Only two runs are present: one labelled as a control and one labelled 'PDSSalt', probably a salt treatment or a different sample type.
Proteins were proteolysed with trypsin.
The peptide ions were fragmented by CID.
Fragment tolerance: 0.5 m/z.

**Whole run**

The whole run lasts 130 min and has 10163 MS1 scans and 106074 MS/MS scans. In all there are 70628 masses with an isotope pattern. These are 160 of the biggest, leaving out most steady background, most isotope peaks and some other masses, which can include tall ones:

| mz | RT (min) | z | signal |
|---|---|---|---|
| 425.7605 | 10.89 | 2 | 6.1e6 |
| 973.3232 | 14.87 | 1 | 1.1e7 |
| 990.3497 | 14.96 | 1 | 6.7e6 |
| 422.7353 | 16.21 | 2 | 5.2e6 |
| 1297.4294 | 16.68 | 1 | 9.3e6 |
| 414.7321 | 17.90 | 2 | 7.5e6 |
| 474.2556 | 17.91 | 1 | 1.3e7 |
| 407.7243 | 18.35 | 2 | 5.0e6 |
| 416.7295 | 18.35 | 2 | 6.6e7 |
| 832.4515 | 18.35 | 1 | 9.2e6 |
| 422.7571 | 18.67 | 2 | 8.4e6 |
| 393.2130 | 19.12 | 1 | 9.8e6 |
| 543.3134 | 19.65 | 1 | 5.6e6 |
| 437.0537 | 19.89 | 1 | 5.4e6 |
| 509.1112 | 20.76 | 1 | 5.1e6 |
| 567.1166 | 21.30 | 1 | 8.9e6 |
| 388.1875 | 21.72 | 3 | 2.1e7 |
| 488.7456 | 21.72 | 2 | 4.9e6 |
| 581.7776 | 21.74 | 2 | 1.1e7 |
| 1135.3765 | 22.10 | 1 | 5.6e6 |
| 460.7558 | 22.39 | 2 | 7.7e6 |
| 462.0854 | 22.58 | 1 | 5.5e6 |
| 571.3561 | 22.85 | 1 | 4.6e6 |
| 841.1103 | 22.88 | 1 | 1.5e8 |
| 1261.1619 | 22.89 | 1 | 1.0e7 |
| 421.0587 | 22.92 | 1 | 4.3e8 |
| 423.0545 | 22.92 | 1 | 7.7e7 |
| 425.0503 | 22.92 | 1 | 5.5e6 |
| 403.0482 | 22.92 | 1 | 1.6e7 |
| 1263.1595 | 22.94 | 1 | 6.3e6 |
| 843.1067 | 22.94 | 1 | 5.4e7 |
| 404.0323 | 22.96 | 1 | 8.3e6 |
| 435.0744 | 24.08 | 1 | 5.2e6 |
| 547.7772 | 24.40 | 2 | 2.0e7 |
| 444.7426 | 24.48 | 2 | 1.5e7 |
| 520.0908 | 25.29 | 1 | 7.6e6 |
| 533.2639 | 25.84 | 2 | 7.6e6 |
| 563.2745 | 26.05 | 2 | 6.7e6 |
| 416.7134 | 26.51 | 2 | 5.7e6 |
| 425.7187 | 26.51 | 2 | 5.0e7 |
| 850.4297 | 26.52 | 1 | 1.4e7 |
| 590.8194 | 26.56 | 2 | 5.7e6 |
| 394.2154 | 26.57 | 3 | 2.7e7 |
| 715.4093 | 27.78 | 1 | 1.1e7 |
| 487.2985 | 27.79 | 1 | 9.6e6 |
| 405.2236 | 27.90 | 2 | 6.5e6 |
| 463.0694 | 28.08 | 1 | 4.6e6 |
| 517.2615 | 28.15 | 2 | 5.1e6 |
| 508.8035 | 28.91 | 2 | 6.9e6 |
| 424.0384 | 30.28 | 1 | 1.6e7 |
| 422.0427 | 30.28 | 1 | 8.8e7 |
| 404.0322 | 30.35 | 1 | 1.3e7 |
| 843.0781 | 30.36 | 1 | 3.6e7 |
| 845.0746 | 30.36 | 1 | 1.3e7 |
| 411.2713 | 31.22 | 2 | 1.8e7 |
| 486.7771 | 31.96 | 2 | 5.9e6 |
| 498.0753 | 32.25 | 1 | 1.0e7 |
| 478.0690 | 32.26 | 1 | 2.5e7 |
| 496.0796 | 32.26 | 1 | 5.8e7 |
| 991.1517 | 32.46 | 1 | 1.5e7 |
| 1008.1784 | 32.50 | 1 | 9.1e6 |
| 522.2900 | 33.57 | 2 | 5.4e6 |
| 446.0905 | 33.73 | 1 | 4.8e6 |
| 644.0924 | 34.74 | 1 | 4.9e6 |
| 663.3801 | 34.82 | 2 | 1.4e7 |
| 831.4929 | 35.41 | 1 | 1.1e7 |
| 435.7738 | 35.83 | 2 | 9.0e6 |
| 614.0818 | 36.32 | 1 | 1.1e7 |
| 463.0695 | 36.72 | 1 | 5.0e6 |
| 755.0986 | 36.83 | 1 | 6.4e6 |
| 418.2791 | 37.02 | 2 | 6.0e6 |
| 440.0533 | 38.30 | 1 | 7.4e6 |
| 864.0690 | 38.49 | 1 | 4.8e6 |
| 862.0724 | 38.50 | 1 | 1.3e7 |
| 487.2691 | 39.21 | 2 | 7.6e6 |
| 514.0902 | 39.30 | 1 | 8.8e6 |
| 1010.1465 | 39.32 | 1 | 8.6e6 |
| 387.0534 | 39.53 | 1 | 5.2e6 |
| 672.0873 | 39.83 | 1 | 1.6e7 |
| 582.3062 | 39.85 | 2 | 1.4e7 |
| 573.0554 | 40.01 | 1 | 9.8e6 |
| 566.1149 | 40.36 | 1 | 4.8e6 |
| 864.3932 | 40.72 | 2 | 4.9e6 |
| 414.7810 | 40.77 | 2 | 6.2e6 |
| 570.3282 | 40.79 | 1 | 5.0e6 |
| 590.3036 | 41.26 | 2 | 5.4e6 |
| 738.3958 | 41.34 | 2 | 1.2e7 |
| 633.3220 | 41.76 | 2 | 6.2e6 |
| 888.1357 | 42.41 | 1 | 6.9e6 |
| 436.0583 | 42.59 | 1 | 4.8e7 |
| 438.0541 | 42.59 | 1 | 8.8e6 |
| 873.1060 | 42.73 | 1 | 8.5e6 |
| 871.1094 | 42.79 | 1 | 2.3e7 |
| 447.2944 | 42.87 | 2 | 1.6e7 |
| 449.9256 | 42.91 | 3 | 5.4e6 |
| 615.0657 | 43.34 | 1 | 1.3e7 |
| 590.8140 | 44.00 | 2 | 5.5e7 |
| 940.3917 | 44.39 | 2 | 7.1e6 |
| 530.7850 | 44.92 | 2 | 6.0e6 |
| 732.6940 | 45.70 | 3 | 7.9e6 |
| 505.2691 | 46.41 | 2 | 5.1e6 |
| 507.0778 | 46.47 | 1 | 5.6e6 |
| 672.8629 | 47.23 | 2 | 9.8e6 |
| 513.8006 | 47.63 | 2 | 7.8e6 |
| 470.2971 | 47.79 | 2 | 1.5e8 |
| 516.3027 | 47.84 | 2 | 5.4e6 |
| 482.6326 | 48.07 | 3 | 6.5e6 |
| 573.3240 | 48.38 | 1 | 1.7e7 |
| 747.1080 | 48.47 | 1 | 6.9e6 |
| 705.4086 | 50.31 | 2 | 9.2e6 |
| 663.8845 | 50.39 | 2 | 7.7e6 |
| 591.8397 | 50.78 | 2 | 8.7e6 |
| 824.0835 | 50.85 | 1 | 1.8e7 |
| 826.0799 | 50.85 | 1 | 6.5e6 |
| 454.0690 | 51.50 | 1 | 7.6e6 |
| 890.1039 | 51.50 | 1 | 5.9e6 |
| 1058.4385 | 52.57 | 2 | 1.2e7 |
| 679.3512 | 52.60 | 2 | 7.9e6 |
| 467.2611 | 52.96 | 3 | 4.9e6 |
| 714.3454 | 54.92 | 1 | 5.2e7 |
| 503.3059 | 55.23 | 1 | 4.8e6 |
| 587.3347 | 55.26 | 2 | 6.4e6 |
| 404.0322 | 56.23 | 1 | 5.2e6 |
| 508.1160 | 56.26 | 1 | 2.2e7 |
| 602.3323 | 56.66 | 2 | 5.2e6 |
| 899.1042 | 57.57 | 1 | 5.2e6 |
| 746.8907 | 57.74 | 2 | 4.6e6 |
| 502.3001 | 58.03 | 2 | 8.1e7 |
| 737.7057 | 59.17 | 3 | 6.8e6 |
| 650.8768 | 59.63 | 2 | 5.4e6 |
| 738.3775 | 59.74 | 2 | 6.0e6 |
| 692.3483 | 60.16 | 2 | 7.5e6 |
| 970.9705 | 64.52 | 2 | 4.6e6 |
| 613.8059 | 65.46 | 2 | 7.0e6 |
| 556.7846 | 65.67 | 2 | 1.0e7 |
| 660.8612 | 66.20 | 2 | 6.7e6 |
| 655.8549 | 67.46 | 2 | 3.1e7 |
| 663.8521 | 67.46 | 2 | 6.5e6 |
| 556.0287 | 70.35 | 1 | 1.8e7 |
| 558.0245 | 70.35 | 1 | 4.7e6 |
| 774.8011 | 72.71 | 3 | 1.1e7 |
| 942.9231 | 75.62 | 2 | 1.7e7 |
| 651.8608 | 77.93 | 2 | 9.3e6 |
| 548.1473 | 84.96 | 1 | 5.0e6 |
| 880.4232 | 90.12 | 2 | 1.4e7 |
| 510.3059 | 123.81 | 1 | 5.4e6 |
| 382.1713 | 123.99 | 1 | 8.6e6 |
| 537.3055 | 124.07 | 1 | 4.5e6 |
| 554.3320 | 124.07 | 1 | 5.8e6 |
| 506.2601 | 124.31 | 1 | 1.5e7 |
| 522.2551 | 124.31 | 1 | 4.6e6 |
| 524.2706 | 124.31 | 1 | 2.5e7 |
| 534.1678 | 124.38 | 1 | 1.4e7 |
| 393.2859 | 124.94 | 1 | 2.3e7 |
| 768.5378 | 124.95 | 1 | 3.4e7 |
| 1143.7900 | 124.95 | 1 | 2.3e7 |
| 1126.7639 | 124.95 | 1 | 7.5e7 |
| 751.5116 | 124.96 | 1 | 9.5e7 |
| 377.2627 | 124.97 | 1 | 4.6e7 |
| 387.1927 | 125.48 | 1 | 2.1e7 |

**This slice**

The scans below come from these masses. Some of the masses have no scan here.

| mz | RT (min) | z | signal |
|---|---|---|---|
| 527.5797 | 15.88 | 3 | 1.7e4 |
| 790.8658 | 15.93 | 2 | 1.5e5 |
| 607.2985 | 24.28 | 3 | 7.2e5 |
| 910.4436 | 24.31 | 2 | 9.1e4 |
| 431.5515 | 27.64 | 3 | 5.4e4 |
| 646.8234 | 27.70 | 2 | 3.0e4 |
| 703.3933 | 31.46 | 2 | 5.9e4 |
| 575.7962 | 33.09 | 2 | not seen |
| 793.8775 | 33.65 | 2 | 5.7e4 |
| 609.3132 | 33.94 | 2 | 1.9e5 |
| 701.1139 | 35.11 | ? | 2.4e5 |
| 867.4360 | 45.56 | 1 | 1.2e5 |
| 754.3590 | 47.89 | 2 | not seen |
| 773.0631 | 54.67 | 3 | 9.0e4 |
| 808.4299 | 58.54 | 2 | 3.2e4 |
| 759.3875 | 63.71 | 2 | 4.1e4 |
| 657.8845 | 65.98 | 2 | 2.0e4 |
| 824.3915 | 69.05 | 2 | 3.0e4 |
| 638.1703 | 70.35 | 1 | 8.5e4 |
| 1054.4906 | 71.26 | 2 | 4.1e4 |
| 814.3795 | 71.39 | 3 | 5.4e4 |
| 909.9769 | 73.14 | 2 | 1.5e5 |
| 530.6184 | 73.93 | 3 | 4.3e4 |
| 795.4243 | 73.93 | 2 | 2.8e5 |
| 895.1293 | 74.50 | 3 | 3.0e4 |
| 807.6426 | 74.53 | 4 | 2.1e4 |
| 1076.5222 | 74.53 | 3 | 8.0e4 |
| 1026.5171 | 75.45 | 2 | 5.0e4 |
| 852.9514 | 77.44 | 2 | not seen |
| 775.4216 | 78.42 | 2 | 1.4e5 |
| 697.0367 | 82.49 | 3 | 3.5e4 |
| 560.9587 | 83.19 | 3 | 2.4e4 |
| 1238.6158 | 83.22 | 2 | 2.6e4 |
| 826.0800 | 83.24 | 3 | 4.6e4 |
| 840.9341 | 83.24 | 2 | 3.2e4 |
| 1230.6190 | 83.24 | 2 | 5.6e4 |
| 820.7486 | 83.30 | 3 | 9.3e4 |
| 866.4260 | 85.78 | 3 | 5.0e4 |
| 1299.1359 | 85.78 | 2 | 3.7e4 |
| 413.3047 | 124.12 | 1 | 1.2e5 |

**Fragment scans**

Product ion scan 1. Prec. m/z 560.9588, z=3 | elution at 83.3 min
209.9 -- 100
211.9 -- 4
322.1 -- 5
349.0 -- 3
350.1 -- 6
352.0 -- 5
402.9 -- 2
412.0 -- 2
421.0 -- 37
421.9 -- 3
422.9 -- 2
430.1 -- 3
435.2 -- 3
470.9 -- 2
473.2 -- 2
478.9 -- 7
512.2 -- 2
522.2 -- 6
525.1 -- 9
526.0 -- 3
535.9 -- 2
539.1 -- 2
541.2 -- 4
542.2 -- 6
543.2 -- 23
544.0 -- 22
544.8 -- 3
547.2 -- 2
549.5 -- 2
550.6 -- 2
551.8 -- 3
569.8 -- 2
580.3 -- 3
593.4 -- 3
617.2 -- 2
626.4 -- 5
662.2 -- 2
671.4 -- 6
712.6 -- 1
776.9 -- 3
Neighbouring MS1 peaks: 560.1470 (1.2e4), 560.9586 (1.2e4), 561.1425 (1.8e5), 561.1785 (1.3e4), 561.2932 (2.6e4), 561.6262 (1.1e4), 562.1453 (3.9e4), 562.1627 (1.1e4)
Fragment annotation: 322.1 -> y2 +FR | 435.2 -> y3 +L | 522.2 -> y4 +S | 593.4 -> y5 +A | 569.8 -> y10^2 | 776.9 -> y14^2 | 430.1 -> b5 | 543.2 -> b6 +I | 580.3 -> b12^2
Assignment: GAETAITAIEMASLFR
How sure: very strong

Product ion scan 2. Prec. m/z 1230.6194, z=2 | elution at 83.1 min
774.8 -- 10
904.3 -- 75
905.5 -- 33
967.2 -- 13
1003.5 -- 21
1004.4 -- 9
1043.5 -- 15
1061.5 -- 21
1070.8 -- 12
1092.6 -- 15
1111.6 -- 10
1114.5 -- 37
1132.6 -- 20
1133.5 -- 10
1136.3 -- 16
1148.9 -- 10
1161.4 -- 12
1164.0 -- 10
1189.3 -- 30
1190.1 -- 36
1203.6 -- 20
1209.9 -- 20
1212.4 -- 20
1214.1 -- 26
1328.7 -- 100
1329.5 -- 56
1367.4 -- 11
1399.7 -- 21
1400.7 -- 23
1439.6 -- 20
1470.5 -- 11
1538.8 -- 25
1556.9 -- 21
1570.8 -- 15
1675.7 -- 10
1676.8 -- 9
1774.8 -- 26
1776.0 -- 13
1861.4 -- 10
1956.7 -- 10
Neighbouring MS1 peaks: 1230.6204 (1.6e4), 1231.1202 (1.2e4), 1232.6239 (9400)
Fragment annotation: 904.3 -> y8 | 1003.5 -> y9 +V | 1328.7 -> y12 +PDI | 1399.7 -> y13 +A | 1675.7 -> y15 +EF | 1774.8 -> y16 +V | 1061.5 -> b10 | 1132.6 -> b11 +A | 1556.9 -> b15 | 1043.5 -> b10-H2O | 1439.6 -> b14-H2O | 1538.8 -> b15-H2O | 905.5 -> y8 isotope | 1004.4 -> y9 isotope | 1133.5 -> b11 isotope | 1329.5 -> y12 isotope | 1400.7 -> y13 isotope | 1676.8 -> y15 isotope
Assignment: LGSEVTVVEFAPDIVPSMDGEIR
How sure: strong

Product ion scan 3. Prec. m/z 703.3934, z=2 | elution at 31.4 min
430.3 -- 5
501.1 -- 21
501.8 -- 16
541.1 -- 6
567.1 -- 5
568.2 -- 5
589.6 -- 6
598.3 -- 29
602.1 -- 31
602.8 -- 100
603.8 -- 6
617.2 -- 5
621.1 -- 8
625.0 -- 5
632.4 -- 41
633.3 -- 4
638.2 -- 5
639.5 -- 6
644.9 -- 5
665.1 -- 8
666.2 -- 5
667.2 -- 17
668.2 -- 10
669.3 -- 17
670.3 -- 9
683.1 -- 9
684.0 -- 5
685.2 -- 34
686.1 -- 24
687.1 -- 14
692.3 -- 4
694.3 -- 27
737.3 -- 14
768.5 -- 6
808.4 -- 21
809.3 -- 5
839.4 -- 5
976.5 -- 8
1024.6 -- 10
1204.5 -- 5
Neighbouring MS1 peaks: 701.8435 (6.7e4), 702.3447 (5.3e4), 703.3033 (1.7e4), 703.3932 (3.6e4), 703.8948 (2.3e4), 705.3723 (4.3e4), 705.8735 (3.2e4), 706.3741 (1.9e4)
Fragment annotation: 430.3 -> y4 | 501.1 -> y5 +A | 598.3 -> y6 +P | 669.3 -> y7 +A | 768.5 -> y8 +V | 839.4 -> y9 +A | 1024.6 -> y12 +GGA | 632.4 -> y15^2 +PAA | 567.1 -> b8 | 638.2 -> b9 +A | 737.3 -> b10 +V | 808.4 -> b11 +A | 976.5 -> b13 +PA | 694.3 -> precursor-H2O^2 | 670.3 -> y7 isotope | 809.3 -> b11 isotope
Assignment: AAPAAGGAAVAPAPSVK
How sure: very strong

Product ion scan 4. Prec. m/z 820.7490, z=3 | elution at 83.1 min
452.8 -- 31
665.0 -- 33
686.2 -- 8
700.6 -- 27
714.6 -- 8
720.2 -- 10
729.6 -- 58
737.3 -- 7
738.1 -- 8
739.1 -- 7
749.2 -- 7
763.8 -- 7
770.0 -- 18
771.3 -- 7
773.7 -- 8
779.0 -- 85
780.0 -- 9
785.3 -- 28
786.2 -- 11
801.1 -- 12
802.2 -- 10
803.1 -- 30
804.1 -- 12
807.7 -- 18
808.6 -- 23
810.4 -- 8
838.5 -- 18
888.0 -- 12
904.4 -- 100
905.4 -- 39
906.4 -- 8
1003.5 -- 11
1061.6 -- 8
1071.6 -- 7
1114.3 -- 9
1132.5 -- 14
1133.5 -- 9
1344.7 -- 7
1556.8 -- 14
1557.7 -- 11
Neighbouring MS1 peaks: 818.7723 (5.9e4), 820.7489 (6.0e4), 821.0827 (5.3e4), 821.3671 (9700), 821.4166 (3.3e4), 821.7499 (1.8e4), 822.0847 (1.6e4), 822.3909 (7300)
Same neutral mass as scan 2, in a different charge state and at about the same time. Shared peaks include that scan's b10, b11, b15, y8 and y9.
Fragment annotation: 720.2 -> y6 | 904.4 -> y8 +PS | 452.8 -> y8^2 | 1003.5 -> y9 +V | 665.0 -> y12^2 +PDI | 700.6 -> y13^2 +A | 773.7 -> y14^2 +F | 838.5 -> y15^2 +E | 888.0 -> y16^2 +V | 686.2 -> b7 | 785.3 -> b8 +V | 1061.6 -> b10 +EF | 1132.5 -> b11 +A | 1344.7 -> b13 +PD | 729.6 -> b14^2 +I | 1556.8 -> b15 +V | 779.0 -> b15^2 | 770.0 -> b15-H2O^2 | 786.2 -> b8 isotope | 905.4 -> y8 isotope | 1133.5 -> b11 isotope | 1557.7 -> b15 isotope
Assignment: LGSEVTVVEFAPDIVPSMDGEIR
How sure: strong

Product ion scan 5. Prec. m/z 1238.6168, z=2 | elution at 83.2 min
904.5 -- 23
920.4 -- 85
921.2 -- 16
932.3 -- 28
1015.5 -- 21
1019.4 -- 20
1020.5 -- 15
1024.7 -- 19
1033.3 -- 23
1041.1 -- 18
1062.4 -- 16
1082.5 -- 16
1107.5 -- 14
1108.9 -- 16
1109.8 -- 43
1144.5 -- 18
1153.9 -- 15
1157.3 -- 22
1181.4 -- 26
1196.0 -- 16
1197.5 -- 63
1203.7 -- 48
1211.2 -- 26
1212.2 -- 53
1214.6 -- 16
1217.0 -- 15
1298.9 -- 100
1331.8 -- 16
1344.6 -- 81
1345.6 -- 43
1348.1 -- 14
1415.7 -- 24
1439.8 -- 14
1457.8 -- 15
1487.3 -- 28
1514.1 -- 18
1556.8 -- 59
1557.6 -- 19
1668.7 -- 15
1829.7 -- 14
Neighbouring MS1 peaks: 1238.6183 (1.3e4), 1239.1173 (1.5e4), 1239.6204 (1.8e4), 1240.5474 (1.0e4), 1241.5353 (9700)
Relative to scan 4, the neutral mass is about 15.99 Da heavier. The peaks in common include that scan's b15. Moved by the same mass: scan 4's y8 to 920.4, y9 to 1019.4.
Fragment annotation: 920.4 -> y8 | 1019.4 -> y9 +V | 1344.6 -> y12 +PDI | 1415.7 -> y13 +A | 1109.8 -> y20^2 | 1457.8 -> b14 | 1556.8 -> b15 +V | 1020.5 -> y9 isotope | 1345.6 -> y12 isotope | 1557.6 -> b15 isotope
Assignment: LGSEVTVVEFAPDIVPSM[Oxidation]DGEIR
How sure: strong

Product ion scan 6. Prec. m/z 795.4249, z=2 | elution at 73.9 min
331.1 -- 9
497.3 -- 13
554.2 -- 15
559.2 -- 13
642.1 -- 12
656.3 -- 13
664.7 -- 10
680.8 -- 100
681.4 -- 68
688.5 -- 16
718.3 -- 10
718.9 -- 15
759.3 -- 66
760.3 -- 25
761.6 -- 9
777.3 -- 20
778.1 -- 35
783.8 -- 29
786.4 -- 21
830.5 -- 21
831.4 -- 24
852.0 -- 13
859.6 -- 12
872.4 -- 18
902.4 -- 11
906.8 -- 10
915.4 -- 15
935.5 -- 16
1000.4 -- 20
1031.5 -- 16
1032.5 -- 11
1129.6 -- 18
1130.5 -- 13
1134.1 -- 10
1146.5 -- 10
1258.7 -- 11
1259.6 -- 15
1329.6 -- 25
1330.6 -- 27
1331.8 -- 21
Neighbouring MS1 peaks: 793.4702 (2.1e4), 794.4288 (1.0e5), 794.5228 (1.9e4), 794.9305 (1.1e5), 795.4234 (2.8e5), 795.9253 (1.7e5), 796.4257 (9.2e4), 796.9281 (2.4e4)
Fragment annotation: 331.1 -> y3 +ALK | 559.2 -> y5 +DL | 759.3 -> y7 +AE | 872.4 -> y8 +L | 1000.4 -> y9 +Q | 1129.6 -> y10 +E | 1258.7 -> y11 +E | 1329.6 -> y12 +A | 718.3 -> b6 | 831.4 -> b7 +L | 902.4 -> b8 +A | 1031.5 -> b9 +E | 1146.5 -> b10 +D | 1259.6 -> b11 +L | 1330.6 -> b12 +A | 786.4 -> precursor-H2O^2 | 760.3 -> y7 isotope | 1032.5 -> b9 isotope | 1130.5 -> y10 isotope
Assignment: LFAEEQLAEDLALK
How sure: very strong

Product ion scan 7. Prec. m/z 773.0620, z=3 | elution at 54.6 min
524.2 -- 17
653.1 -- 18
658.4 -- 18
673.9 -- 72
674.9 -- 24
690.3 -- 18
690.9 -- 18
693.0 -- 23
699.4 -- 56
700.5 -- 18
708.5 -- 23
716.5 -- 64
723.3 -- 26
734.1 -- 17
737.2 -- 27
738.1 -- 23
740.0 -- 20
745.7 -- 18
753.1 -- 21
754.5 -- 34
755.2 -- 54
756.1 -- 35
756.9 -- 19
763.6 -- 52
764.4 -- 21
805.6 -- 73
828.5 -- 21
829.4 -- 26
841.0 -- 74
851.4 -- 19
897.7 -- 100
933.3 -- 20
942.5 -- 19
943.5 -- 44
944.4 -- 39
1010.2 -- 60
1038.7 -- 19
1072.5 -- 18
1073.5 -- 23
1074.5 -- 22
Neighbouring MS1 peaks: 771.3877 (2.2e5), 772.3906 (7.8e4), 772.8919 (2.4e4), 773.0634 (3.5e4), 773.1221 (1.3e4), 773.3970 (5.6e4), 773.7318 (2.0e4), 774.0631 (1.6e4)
Fragment annotation: 754.5 -> y6 | 851.4 -> y7 +P | 699.4 -> y13^2 | 841.0 -> y16^2 +APD | 1010.2 -> y20^2 | 673.9 -> y20^3 | 1038.7 -> y21^2 +G | 693.0 -> y21^3 | 716.5 -> y22^3 +A | 708.5 -> b9 | 734.1 -> b17^2 | 1072.5 -> b23^2 | 524.2 -> y4 or b7 | 805.6 -> b10 or y15^2 | 897.7 -> y17^2 or b20^2 | 933.3 -> y18^2 or b21^2
Assignment: VAAGPGAIAPDAPAVHAPVMAYDR
How sure: very strong

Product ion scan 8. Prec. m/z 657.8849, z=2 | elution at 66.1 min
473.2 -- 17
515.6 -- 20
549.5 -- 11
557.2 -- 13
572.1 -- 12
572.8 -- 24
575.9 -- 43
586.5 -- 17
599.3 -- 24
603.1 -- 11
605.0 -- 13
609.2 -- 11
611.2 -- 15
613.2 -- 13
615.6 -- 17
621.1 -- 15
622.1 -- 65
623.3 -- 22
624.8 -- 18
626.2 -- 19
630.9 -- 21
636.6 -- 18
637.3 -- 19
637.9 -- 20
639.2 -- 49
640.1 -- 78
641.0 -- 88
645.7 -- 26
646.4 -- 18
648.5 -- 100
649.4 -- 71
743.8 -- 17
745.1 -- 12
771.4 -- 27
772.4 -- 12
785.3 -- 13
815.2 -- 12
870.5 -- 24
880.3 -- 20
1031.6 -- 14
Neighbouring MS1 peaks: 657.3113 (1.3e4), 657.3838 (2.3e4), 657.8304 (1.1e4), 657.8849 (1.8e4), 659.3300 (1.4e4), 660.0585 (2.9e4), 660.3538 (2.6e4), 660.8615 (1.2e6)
Fragment annotation: 473.2 -> y4 | 586.5 -> y5 +L | 771.4 -> y7 +NA | 870.5 -> y8 +V | 639.2 -> b6-H2O | 648.5 -> precursor-H2O^2 | 772.4 -> y7 isotope
Assignment: IGLC[Carbamidomethyl]VNALNLVK as its M+1 isotope
How sure: weak
Could also be: TTAAVASEPVIKK (very weak)

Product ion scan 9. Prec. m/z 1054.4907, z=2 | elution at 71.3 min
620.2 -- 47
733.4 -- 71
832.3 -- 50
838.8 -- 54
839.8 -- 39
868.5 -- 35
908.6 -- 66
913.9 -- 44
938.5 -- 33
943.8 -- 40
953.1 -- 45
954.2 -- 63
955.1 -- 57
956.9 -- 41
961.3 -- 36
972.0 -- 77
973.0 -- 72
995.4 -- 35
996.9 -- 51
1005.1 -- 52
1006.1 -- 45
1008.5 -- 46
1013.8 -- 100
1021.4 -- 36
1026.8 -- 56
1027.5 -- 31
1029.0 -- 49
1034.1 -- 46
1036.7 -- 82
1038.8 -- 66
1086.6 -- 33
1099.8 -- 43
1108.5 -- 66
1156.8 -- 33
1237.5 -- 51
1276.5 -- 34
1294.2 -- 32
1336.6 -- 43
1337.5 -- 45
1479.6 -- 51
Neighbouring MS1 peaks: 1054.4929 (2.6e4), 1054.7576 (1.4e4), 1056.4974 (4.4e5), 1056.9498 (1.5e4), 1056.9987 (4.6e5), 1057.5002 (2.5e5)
Fragment annotation: 620.2 -> y6 | 733.4 -> y7 +I | 832.3 -> y8 +V | 961.3 -> y9 +E | 1108.5 -> y10 +F | 1237.5 -> y11 +E | 1336.6 -> y12 +V | 1276.5 -> b11 | 1337.5 -> y12 isotope
Assignment: SLNENDVVEFEVITGDDGR
How sure: strong

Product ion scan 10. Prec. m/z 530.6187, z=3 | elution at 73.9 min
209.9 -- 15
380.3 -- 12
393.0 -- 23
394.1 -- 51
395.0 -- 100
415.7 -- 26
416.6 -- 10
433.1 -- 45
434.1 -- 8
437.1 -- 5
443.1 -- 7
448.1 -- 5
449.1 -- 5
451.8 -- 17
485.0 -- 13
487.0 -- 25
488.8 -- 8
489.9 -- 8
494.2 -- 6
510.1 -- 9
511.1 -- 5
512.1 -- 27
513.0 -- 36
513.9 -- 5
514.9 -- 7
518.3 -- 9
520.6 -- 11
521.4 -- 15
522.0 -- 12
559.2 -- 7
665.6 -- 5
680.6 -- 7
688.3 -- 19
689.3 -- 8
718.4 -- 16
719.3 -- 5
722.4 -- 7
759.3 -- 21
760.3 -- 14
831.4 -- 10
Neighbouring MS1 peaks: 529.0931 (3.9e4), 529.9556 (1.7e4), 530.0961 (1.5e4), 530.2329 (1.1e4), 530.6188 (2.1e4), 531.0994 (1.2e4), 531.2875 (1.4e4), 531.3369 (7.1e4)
Same neutral mass as scan 6, in a different charge state and at about the same time. Shared peaks include scan 6's b6, b7, y5 and y7.
Fragment annotation: 559.2 -> y5 | 688.3 -> y6 +E | 759.3 -> y7 +A | 380.3 -> y7^2 | 437.1 -> y8^2 +L | 718.4 -> b6 | 831.4 -> b7 +L | 451.8 -> b8^2 +A | 722.4 -> b13^2 | 689.3 -> y6 isotope | 719.3 -> b6 isotope
Assignment: LFAEEQLAEDLALK
How sure: strong

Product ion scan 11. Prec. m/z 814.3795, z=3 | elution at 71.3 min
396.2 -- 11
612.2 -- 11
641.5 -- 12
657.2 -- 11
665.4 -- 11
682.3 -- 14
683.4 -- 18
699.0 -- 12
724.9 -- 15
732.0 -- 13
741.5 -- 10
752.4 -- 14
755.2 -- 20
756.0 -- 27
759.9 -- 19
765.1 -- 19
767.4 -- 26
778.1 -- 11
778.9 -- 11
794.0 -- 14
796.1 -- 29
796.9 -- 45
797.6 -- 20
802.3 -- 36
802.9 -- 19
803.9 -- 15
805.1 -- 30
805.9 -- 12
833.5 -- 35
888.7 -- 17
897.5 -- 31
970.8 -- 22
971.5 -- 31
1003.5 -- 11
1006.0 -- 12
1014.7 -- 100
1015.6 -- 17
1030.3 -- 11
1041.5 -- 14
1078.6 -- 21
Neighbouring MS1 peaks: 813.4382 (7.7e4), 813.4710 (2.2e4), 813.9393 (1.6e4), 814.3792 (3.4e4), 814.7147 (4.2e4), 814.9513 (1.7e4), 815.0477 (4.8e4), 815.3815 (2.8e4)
Fragment annotation: 641.5 -> y11^2 | 699.0 -> y12^2 +D | 805.1 -> y14^2 +VL | 897.5 -> y16^2 +QG | 1014.7 -> y18^2 +SF | 1078.6 -> y19^2 +Q | 396.2 -> b4-H2O | 755.2 -> b14^2 or y13^2 | 833.5 -> b8 or y15^2
Assignment: EGVQSFQGVLDGKYDDISEHAF
How sure: strong

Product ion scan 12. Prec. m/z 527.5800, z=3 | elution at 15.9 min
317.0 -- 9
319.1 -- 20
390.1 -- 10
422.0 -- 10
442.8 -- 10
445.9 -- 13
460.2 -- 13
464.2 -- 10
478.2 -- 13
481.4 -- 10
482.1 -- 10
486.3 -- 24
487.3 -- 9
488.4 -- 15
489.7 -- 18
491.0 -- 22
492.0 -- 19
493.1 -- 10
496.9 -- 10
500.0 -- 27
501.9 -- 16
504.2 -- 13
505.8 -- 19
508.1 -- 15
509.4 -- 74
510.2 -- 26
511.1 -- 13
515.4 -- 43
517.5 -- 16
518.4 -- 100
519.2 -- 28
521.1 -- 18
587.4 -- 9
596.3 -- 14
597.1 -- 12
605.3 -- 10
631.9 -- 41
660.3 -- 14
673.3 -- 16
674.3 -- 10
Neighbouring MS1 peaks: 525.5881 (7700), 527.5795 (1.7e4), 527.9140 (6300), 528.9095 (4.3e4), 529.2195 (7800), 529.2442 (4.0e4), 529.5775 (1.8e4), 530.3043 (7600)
Fragment annotation: 319.1 -> y3 +GSR | 518.4 -> y6 +GAA | 605.3 -> b6 | 496.9 -> b11^2 | 631.9 -> b15^2 | 390.1 -> y4 or b4 | 596.3 -> y14^2 or b14^2 | 660.3 -> b16^2 or y15^2 | 519.2 -> y6 isotope
Assignment: SSSQSQSSVGGAGAAGSR
How sure: strong

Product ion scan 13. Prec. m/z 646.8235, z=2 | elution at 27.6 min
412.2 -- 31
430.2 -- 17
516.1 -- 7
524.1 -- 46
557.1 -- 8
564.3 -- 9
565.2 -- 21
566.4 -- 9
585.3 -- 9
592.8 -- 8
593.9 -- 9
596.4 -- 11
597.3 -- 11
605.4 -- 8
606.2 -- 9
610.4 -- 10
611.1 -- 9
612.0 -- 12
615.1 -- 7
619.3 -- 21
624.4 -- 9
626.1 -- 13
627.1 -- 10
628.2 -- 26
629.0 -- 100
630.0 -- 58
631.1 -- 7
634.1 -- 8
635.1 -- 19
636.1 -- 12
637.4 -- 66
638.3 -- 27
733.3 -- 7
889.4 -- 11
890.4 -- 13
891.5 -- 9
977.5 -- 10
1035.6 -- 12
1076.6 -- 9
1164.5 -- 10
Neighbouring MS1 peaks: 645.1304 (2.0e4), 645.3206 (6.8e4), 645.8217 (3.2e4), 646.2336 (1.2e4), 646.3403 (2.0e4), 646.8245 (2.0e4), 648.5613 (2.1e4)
Fragment annotation: 565.2 -> y5 | 1035.6 -> y9 | 1164.5 -> y10 +E | 516.1 -> b4 | 629.0 -> b5 +L | 889.4 -> y8-NH3 | 637.4 -> precursor-H2O^2
Assignment: KEEELVTGMEK
How sure: strong

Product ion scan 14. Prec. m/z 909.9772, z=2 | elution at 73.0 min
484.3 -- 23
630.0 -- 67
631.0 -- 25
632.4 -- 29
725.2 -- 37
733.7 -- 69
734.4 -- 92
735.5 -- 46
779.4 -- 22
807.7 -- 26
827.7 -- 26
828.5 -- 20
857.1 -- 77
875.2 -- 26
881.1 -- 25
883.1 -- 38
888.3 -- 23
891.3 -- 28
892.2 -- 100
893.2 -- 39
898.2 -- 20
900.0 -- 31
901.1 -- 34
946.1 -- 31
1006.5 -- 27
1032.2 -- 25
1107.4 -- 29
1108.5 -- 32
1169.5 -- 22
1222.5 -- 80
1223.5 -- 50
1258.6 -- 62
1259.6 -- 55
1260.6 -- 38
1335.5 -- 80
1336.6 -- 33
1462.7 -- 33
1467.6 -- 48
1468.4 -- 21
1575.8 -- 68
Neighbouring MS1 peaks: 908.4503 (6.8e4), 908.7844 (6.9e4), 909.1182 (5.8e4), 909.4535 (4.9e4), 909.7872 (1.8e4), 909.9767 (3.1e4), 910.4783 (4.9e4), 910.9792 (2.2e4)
Fragment annotation: 630.0 -> y6 | 892.2 -> y8 +DF | 1006.5 -> y9 +N | 1107.4 -> y10 +T | 1222.5 -> y11 +D | 1335.5 -> y12 +L | 725.2 -> y13^2 +I | 484.3 -> b5 | 1462.7 -> b14 | 1575.8 -> b15 +I | 875.2 -> y8-NH3 | 1258.6 -> b12-H2O | 901.1 -> precursor-H2O^2 | 631.0 -> y6 isotope | 893.2 -> y8 isotope | 1223.5 -> y11 isotope | 1259.6 -> b12-H2O isotope | 1336.6 -> y12 isotope
Assignment: LGSLILDTNDFSGEIPK
How sure: very strong

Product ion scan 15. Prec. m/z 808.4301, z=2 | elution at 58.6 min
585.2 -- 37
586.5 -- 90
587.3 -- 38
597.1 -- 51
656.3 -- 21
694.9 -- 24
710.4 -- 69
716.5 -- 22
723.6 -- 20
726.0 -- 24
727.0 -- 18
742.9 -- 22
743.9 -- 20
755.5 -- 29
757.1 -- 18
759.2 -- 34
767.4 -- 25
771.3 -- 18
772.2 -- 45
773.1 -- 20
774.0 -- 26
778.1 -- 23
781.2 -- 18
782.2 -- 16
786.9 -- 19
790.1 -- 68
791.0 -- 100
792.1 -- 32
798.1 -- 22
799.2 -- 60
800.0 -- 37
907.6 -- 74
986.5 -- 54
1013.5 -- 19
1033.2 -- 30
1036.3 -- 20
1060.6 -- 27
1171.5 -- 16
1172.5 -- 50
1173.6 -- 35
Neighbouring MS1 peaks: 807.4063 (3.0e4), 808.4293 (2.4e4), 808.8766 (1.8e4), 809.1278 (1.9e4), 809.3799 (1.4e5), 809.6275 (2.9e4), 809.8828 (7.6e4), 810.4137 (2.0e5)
Fragment annotation: 585.2 -> y5 | 656.3 -> y6 +A | 1060.6 -> y10 | 1173.6 -> y11 +L | 587.3 -> y11^2 | 772.2 -> b7 | 1013.5 -> b10-H2O | 799.2 -> precursor-H2O^2 | 773.1 -> b7 isotope
Assignment: LESILTDTSAPLAER
How sure: moderate

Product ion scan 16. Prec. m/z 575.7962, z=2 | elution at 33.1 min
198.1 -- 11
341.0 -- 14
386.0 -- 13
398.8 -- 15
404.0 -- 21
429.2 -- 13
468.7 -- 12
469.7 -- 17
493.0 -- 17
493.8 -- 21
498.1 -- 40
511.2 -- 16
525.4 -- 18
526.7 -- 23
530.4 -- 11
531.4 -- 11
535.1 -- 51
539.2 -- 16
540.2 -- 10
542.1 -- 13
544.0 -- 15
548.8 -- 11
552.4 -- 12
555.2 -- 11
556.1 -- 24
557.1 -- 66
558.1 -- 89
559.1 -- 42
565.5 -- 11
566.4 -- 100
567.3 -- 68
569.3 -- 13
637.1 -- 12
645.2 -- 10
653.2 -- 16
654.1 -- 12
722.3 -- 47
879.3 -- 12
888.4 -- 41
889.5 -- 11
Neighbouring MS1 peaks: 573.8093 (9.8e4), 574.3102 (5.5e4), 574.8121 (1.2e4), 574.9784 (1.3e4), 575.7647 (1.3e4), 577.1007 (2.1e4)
Fragment annotation: 722.3 -> y6 | 468.7 -> y8^2 +DV | 429.2 -> b4 | 879.3 -> b8 | 566.4 -> precursor-H2O^2
Assignment: DVDVPQQPPR
How sure: strong

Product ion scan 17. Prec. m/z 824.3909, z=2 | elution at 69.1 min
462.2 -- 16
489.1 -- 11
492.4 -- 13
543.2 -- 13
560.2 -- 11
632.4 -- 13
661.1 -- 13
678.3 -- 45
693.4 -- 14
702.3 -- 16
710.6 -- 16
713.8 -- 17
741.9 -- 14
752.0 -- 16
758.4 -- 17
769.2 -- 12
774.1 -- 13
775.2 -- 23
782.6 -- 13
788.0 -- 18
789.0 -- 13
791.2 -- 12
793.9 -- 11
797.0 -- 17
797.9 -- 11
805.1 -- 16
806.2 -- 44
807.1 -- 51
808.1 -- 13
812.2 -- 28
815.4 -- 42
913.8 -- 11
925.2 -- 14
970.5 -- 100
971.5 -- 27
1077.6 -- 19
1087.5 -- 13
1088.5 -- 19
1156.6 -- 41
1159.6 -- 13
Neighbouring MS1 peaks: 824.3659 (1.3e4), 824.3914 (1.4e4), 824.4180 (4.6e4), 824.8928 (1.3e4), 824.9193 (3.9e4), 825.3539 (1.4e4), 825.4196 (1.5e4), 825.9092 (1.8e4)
Fragment annotation: 462.2 -> y3 +WTR | 632.4 -> y5 +AV | 702.3 -> y13^2 | 543.2 -> b6-H2O | 1087.5 -> b11 or y9 | 815.4 -> precursor-H2O^2
Assignment: DETGASPTAWAVWTR
How sure: weak

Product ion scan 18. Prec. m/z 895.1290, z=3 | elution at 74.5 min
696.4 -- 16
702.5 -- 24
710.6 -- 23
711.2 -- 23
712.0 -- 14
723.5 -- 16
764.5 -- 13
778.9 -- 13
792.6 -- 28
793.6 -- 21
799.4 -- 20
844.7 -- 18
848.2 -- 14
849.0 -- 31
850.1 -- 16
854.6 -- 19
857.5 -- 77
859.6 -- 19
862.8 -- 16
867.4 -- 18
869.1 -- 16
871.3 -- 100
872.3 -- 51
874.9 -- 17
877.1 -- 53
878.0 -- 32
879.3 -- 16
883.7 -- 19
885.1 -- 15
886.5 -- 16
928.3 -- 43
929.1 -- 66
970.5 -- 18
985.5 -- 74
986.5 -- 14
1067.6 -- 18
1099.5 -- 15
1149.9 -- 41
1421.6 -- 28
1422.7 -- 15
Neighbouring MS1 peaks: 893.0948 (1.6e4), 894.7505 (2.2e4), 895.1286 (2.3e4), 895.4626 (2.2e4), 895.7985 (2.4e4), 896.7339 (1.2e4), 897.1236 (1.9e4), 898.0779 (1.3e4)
Fragment annotation: 871.3 -> y8 | 970.5 -> y9 +V | 1099.5 -> y10 +E | 1421.6 -> b14 | 857.5 -> b16^2 +YE | 872.3 -> y8 isotope | 1422.7 -> b14 isotope
Assignment: DLLVQVASHGENTGYEVPC[Carbamidomethyl]LIVAAK
How sure: strong

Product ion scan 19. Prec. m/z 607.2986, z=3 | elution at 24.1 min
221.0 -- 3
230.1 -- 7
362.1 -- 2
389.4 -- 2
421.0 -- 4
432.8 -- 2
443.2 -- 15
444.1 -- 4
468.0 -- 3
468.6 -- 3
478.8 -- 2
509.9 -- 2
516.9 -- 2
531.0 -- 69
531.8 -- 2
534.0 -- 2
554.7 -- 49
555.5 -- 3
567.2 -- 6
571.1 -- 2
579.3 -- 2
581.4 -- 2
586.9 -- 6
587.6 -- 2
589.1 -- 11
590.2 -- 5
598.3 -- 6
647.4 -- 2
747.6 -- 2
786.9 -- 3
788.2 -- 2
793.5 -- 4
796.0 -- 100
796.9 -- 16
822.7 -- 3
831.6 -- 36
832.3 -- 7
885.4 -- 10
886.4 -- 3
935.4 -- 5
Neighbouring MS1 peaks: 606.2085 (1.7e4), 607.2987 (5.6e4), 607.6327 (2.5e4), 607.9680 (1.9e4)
Fragment annotation: 443.2 -> y4 | 885.4 -> y8 | 478.8 -> y9^2 +A | 647.4 -> y12^2 +THV | 796.0 -> y15^2 +PAE | 531.0 -> y15^3 | 831.6 -> y16^2 +A | 554.7 -> y16^3 | 230.1 -> b3 +SAA | 432.8 -> b9^2 | 935.4 -> b10 +A | 516.9 -> b11^2 +P | 444.1 -> y4 isotope | 886.4 -> y8 isotope
Assignment: SAAPAETHVAPSEEAPQK
How sure: strong

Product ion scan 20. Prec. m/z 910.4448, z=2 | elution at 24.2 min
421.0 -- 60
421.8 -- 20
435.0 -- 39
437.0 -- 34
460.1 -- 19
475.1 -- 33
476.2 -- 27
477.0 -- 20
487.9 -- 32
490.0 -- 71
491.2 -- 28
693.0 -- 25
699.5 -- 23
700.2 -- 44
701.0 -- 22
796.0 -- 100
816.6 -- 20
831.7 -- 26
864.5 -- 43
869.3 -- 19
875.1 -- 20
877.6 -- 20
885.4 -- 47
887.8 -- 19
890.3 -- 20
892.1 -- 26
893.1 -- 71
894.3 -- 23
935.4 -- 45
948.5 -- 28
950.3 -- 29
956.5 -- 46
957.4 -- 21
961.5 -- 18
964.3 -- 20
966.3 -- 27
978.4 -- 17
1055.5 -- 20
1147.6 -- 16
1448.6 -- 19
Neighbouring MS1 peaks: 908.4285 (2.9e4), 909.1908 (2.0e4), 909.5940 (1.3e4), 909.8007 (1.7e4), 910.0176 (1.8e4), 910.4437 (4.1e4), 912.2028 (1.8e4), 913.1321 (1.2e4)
The same neutral mass as scan 19, at another charge and at about the same time. Recurring here: that scan's b10, y8, y15^2 and y16^2.
Fragment annotation: 885.4 -> y8 | 956.5 -> y9 +A | 1055.5 -> y10 +V | 796.0 -> y15^2 | 831.7 -> y16^2 +A | 864.5 -> b9 | 935.4 -> b10 +A | 1448.6 -> b15 | 957.4 -> y9 isotope
Assignment: SAAPAETHVAPSEEAPQK
How sure: strong

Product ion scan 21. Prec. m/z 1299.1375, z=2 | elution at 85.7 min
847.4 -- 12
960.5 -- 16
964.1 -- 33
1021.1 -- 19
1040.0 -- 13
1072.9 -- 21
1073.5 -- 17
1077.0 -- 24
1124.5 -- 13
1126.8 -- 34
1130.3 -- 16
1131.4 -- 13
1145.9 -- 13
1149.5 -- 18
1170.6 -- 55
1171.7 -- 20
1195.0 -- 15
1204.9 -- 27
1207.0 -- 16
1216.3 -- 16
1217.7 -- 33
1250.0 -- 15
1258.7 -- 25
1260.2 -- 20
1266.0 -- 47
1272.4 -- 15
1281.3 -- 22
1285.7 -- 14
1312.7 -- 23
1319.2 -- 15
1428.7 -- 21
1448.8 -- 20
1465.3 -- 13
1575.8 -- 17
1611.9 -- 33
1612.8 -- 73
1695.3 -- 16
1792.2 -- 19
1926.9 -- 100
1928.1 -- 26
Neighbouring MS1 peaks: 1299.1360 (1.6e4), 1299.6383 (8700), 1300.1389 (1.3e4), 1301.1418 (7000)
Fragment annotation: 847.4 -> y8 | 960.5 -> y9 +I | 1073.5 -> y10 +L | 1170.6 -> y11 +P | 1285.7 -> y12 +D | 1448.8 -> y13 +Y | 1611.9 -> y14 +Y | 1926.9 -> y17 +PAF | 964.1 -> y17^2 | 1126.8 -> y20^2 +PDL | 1149.5 -> b10 | 1171.7 -> y11 isotope | 1928.1 -> y17 isotope
Assignment: TEDPDLPAFYYDPLINPITSTSK
How sure: strong

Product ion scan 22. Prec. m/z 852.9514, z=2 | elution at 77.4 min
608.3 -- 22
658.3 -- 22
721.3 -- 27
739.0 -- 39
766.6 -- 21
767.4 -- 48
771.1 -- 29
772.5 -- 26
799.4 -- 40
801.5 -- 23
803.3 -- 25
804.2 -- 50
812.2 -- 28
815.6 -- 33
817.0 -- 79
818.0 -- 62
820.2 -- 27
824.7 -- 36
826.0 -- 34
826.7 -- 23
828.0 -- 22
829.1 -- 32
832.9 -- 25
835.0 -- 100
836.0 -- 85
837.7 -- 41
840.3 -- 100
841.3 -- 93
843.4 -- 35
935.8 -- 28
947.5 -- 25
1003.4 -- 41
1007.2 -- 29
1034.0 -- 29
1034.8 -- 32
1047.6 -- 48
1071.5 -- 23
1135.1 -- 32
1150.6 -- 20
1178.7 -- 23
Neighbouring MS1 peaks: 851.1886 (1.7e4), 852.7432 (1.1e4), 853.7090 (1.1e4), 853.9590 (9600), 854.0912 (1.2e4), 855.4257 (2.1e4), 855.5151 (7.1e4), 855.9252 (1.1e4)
Fragment annotation: 608.3 -> y5 | 721.3 -> y6 +I | 820.2 -> y7 +V | 1047.6 -> y10 +GGL | 1178.7 -> y11 +M | 739.0 -> y14^2 +QGI | 658.3 -> b6 | 772.5 -> b8 +GG
Assignment: IDQGIMGGLVIEFGQK
How sure: strong

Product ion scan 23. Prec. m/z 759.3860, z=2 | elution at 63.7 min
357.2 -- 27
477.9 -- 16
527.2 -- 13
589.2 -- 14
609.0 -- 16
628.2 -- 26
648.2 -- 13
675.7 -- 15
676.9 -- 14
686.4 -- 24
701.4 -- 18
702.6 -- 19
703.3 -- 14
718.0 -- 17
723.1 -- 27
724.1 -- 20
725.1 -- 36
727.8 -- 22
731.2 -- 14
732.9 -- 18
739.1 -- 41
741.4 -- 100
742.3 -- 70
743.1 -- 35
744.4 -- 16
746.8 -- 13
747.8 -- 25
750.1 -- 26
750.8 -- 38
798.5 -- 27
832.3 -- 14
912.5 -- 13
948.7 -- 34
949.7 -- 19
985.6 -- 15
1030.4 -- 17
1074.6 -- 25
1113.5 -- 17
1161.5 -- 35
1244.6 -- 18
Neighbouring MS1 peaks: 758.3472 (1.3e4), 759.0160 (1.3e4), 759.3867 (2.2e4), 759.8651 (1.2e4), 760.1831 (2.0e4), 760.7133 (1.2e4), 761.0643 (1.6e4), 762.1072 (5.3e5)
Fragment annotation: 357.2 -> y3 +PIK | 527.2 -> y5 +GL | 741.4 -> y7 +LT | 985.6 -> y9 +DE | 1113.5 -> y10 +Q | 1244.6 -> y11 +M | 703.3 -> y12^2 +C[Carbamidomethyl] | 648.2 -> b5 | 1161.5 -> b10 | 1030.4 -> b9-H2O | 750.1 -> precursor-H2O^2
Assignment: IC[Carbamidomethyl]MQDELTGLPIK
How sure: very strong

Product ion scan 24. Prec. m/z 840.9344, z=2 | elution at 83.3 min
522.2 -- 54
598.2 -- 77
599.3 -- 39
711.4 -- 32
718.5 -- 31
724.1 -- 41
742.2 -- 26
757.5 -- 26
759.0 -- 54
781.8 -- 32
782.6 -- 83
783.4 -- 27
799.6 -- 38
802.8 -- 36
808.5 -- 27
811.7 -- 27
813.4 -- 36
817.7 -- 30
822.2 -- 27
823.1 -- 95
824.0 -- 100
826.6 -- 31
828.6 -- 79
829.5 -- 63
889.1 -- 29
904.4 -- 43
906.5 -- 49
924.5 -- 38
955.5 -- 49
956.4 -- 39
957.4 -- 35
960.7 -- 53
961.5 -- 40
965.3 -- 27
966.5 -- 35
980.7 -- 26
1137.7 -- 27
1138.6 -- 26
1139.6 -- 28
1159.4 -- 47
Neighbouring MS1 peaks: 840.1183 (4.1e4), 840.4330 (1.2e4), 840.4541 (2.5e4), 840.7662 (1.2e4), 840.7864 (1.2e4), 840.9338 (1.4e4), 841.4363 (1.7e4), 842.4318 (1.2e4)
Fragment annotation: 522.2 -> y4 | 966.5 -> y8 | 1159.4 -> b12
Assignment: GAETAITAIEMASLFR
How sure: strong

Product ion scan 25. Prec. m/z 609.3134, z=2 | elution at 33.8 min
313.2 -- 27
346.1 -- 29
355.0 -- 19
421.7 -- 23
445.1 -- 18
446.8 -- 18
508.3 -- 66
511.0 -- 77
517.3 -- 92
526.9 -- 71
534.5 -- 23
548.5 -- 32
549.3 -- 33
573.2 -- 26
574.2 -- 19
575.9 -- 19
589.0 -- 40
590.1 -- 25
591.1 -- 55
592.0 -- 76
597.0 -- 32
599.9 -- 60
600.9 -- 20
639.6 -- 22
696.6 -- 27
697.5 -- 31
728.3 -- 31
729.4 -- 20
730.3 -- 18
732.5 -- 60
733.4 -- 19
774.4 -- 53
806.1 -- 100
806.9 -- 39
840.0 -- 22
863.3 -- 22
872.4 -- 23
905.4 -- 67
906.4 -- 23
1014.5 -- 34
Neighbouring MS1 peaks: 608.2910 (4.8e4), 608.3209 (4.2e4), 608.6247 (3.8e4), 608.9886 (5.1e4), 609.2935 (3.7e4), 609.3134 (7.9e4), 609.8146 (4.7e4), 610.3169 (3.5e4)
Fragment annotation: 346.1 -> y4 | 774.4 -> y8 | 905.4 -> y9 +M | 517.3 -> y10^2 +Q | 313.2 -> b3 +IAQ | 573.2 -> b5 +ME | 872.4 -> b8 +EAV | 1014.5 -> b10 +AA | 906.4 -> y9 isotope
Assignment: IAQMEEAVAAGK
How sure: very strong

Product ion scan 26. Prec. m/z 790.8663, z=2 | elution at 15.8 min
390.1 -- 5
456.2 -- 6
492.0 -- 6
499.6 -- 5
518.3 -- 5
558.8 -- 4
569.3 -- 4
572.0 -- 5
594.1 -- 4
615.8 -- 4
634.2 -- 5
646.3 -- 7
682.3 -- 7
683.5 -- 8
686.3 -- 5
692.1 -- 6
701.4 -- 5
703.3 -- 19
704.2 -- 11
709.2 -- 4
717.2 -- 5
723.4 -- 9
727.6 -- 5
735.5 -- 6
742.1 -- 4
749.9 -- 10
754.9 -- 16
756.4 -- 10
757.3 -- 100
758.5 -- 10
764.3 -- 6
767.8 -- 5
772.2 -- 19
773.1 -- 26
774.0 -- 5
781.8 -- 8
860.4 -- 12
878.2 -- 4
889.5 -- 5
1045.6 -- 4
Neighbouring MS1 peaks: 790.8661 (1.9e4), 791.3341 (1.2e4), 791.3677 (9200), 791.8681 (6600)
Fragment annotation: 518.3 -> y6 | 646.3 -> y8 +GA | 703.3 -> y9 +G | 889.5 -> y11 +SV | 692.1 -> b7 | 878.2 -> b9 +SV | 686.3 -> y9-NH3 | 860.4 -> b9-H2O | 1045.6 -> b12-H2O | 781.8 -> precursor-H2O^2 | 704.2 -> y9 isotope
Assignment: SSSQSQSSVGGAGAAGSR
How sure: strong

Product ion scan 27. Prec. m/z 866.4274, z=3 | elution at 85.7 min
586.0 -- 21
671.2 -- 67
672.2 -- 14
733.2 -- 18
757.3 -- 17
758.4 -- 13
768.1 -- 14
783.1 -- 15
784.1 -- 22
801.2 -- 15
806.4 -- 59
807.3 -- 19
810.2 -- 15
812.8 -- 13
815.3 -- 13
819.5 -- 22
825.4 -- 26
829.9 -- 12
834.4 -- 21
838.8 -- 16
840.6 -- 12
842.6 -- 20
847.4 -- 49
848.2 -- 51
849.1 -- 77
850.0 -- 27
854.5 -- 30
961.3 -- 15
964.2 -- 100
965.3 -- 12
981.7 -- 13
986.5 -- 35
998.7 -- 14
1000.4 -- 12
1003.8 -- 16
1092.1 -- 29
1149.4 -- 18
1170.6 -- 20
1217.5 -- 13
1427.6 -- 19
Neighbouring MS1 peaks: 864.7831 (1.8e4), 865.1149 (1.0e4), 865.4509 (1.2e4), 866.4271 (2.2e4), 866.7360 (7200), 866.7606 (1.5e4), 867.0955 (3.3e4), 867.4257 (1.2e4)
Same neutral mass as scan 21, at another charge and at about the same time. Recurring here: that scan's b10, y8, y11 and y17^2.
Fragment annotation: 733.2 -> y7 | 847.4 -> y8 +N | 1170.6 -> y11 +PLI | 586.0 -> y11^2 | 806.4 -> y14^2 +YYD | 964.2 -> y17^2 +PAF | 671.2 -> b6 | 986.5 -> b9 +PAF | 1149.4 -> b10 +Y | 1427.6 -> b12 +YD | 819.5 -> b14^2 +PL | 981.7 -> b17^2 +INP | 672.2 -> b6 isotope
Assignment: TEDPDLPAFYYDPLINPITSTSK
How sure: strong

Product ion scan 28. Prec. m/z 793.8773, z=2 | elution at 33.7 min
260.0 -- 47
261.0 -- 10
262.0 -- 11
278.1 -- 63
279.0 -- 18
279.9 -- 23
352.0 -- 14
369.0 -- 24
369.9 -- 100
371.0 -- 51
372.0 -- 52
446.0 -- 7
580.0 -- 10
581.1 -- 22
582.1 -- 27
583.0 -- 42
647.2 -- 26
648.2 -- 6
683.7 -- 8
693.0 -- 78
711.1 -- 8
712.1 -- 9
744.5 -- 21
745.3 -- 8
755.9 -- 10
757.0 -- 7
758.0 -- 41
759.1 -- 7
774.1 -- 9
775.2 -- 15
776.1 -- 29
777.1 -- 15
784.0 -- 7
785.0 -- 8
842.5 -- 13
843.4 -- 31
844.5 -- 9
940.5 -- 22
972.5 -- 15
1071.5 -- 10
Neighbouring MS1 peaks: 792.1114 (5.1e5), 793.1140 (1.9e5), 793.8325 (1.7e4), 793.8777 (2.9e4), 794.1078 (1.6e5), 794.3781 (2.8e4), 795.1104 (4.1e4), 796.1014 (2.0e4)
Fragment annotation: 647.2 -> y5 | 843.4 -> y7 +PV | 972.5 -> y8 +E | 1071.5 -> y9 +V | 693.0 -> y12^2 +PTD | 940.5 -> b9 | 785.0 -> precursor-H2O^2 | 648.2 -> y5 isotope | 844.5 -> y7 isotope
Assignment: TTPTDVEPVPQSC[Carbamidomethyl]R
How sure: strong

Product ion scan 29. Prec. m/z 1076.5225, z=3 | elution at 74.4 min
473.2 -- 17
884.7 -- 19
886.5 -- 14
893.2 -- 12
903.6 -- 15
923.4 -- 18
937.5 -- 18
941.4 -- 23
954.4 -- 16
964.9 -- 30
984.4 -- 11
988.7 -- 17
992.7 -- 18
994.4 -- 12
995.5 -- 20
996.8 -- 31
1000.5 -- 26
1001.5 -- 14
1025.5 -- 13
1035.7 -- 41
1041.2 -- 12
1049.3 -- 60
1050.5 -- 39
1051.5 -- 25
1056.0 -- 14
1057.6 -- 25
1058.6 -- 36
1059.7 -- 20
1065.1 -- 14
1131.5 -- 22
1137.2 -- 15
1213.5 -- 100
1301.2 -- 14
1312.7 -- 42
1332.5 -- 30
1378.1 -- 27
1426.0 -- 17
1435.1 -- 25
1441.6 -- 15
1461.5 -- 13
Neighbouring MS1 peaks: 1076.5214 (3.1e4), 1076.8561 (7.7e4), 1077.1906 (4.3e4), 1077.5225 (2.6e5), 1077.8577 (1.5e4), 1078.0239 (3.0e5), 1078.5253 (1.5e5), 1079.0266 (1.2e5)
Fragment annotation: 473.2 -> y4 | 886.5 -> y8 | 1000.5 -> y9 +N | 1131.5 -> y10 +M | 1332.5 -> y12 +SN | 996.8 -> y19^2 | 937.5 -> b8 | 884.7 -> b16^2 | 1049.3 -> b19^2 +QSN | 1378.1 -> b25^2 | 1435.1 -> b26^2 +I | 923.4 -> y18-H2O^2 | 1137.2 -> y21-H2O^2 | 1001.5 -> y9 isotope
Assignment: LDDHFPLVIWQTGSGTQSNMNANEVIANR
How sure: strong

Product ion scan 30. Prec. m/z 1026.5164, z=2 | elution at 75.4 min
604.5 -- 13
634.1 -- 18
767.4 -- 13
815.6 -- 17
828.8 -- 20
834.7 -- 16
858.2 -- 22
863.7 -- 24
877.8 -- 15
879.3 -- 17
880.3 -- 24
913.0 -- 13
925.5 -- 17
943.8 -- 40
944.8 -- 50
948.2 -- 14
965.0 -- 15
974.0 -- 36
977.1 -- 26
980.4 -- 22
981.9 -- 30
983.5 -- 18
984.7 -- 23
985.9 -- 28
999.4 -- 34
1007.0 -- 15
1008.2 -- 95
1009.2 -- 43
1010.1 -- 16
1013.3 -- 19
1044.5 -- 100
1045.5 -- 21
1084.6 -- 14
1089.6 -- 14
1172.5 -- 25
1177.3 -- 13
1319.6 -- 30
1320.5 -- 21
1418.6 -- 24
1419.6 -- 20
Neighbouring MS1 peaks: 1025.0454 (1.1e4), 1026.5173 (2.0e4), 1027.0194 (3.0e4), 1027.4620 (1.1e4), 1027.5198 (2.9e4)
Fragment annotation: 1044.5 -> y9 | 1172.5 -> y10 +Q | 1319.6 -> y11 +F | 1418.6 -> y12 +V | 634.1 -> b5 | 880.3 -> b7 +VF | 1008.2 -> b8 +Q | 1009.2 -> b8 isotope | 1045.5 -> y9 isotope | 1320.5 -> y11 isotope | 1419.6 -> y12 isotope
Assignment: IDEYIVFQPLDSTEINR
How sure: strong

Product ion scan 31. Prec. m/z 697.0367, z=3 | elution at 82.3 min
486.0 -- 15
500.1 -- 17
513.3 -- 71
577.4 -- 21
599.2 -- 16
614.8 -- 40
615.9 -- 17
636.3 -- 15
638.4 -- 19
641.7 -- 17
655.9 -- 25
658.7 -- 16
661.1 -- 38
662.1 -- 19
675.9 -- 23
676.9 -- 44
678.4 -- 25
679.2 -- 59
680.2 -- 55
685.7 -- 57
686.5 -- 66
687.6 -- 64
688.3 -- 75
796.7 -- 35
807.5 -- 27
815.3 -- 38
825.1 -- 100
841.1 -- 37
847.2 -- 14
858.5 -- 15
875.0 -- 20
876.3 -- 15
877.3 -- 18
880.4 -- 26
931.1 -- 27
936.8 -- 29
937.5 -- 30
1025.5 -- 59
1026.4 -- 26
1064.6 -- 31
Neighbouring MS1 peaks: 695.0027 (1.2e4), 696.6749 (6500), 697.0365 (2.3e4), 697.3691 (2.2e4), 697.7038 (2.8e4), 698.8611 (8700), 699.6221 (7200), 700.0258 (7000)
Fragment annotation: 636.3 -> y5 | 1025.5 -> y8 +PEY | 513.3 -> y8^2 | 641.7 -> y10^2 +EQ | 796.7 -> y13^2 +PIV | 825.1 -> y14^2 +G | 931.1 -> y16^2 +LV | 807.5 -> b8 | 1064.6 -> b10 +EQ | 841.1 -> b15^2 | 577.4 -> y9^2 or b6-H2O | 1026.4 -> y8 isotope
Assignment: LDLVGPIVEQPEYNLFSR
How sure: strong

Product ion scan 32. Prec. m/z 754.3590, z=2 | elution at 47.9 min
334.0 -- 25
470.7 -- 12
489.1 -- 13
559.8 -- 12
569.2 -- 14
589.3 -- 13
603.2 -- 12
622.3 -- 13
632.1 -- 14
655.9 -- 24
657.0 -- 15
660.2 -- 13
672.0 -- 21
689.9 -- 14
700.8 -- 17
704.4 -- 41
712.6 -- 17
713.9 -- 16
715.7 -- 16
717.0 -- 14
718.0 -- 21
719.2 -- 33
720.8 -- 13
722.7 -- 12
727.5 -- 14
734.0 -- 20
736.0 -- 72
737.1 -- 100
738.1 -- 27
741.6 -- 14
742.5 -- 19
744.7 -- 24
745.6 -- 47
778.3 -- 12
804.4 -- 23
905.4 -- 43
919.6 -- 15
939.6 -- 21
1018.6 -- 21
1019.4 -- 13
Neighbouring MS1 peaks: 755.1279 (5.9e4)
Fragment annotation: 489.1 -> y4 | 804.4 -> y7 +SEV | 905.4 -> y8 +T | 1018.6 -> y9 +I | 603.2 -> b6 | 704.4 -> b7 +T | 745.6 -> precursor-H2O^2
Assignment: GSETDITSEVNDIK
How sure: strong

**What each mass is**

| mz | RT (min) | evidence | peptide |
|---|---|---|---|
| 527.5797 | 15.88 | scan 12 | SSSQSQSSVGGAGAAGSR |
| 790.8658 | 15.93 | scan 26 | SSSQSQSSVGGAGAAGSR |
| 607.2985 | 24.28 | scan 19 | SAAPAETHVAPSEEAPQK |
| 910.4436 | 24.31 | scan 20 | SAAPAETHVAPSEEAPQK |
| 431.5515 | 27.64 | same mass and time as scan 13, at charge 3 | KEEELVTGMEK |
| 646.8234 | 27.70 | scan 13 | KEEELVTGMEK |
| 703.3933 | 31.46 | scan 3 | AAPAAGGAAVAPAPSVK |
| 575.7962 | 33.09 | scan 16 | DVDVPQQPPR |
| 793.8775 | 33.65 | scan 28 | TTPTDVEPVPQSC[Carbamidomethyl]R |
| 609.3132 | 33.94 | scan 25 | IAQMEEAVAAGK |
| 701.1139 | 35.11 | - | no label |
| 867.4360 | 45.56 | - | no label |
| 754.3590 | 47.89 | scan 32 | GSETDITSEVNDIK |
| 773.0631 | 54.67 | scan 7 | VAAGPGAIAPDAPAVHAPVMAYDR |
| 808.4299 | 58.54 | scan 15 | LESILTDTSAPLAER (uncertain) |
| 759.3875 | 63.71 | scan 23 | IC[Carbamidomethyl]MQDELTGLPIK |
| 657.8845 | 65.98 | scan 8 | IGLC[Carbamidomethyl]VNALNLVK as its M+1 isotope (only a guess) |
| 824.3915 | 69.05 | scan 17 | DETGASPTAWAVWTR (only a guess) |
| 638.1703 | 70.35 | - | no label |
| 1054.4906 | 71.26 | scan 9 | SLNENDVVEFEVITGDDGR |
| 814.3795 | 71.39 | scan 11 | EGVQSFQGVLDGKYDDISEHAF |
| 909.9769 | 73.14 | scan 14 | LGSLILDTNDFSGEIPK |
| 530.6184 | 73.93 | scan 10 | LFAEEQLAEDLALK |
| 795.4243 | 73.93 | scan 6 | LFAEEQLAEDLALK |
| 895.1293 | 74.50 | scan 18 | DLLVQVASHGENTGYEVPC[Carbamidomethyl]LIVAAK |
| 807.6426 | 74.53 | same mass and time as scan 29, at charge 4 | LDDHFPLVIWQTGSGTQSNMNANEVIANR |
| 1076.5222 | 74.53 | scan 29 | LDDHFPLVIWQTGSGTQSNMNANEVIANR |
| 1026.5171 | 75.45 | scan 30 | IDEYIVFQPLDSTEINR |
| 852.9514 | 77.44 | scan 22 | IDQGIMGGLVIEFGQK |
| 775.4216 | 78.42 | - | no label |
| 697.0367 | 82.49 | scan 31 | LDLVGPIVEQPEYNLFSR |
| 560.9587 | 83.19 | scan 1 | GAETAITAIEMASLFR |
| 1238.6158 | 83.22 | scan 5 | LGSEVTVVEFAPDIVPSM[Oxidation]DGEIR |
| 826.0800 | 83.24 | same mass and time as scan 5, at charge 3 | LGSEVTVVEFAPDIVPSM[Oxidation]DGEIR |
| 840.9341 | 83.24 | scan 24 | GAETAITAIEMASLFR |
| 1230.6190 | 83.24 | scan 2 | LGSEVTVVEFAPDIVPSMDGEIR |
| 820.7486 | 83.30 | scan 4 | LGSEVTVVEFAPDIVPSMDGEIR |
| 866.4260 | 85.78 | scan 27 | TEDPDLPAFYYDPLINPITSTSK |
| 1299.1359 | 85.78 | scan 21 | TEDPDLPAFYYDPLINPITSTSK |
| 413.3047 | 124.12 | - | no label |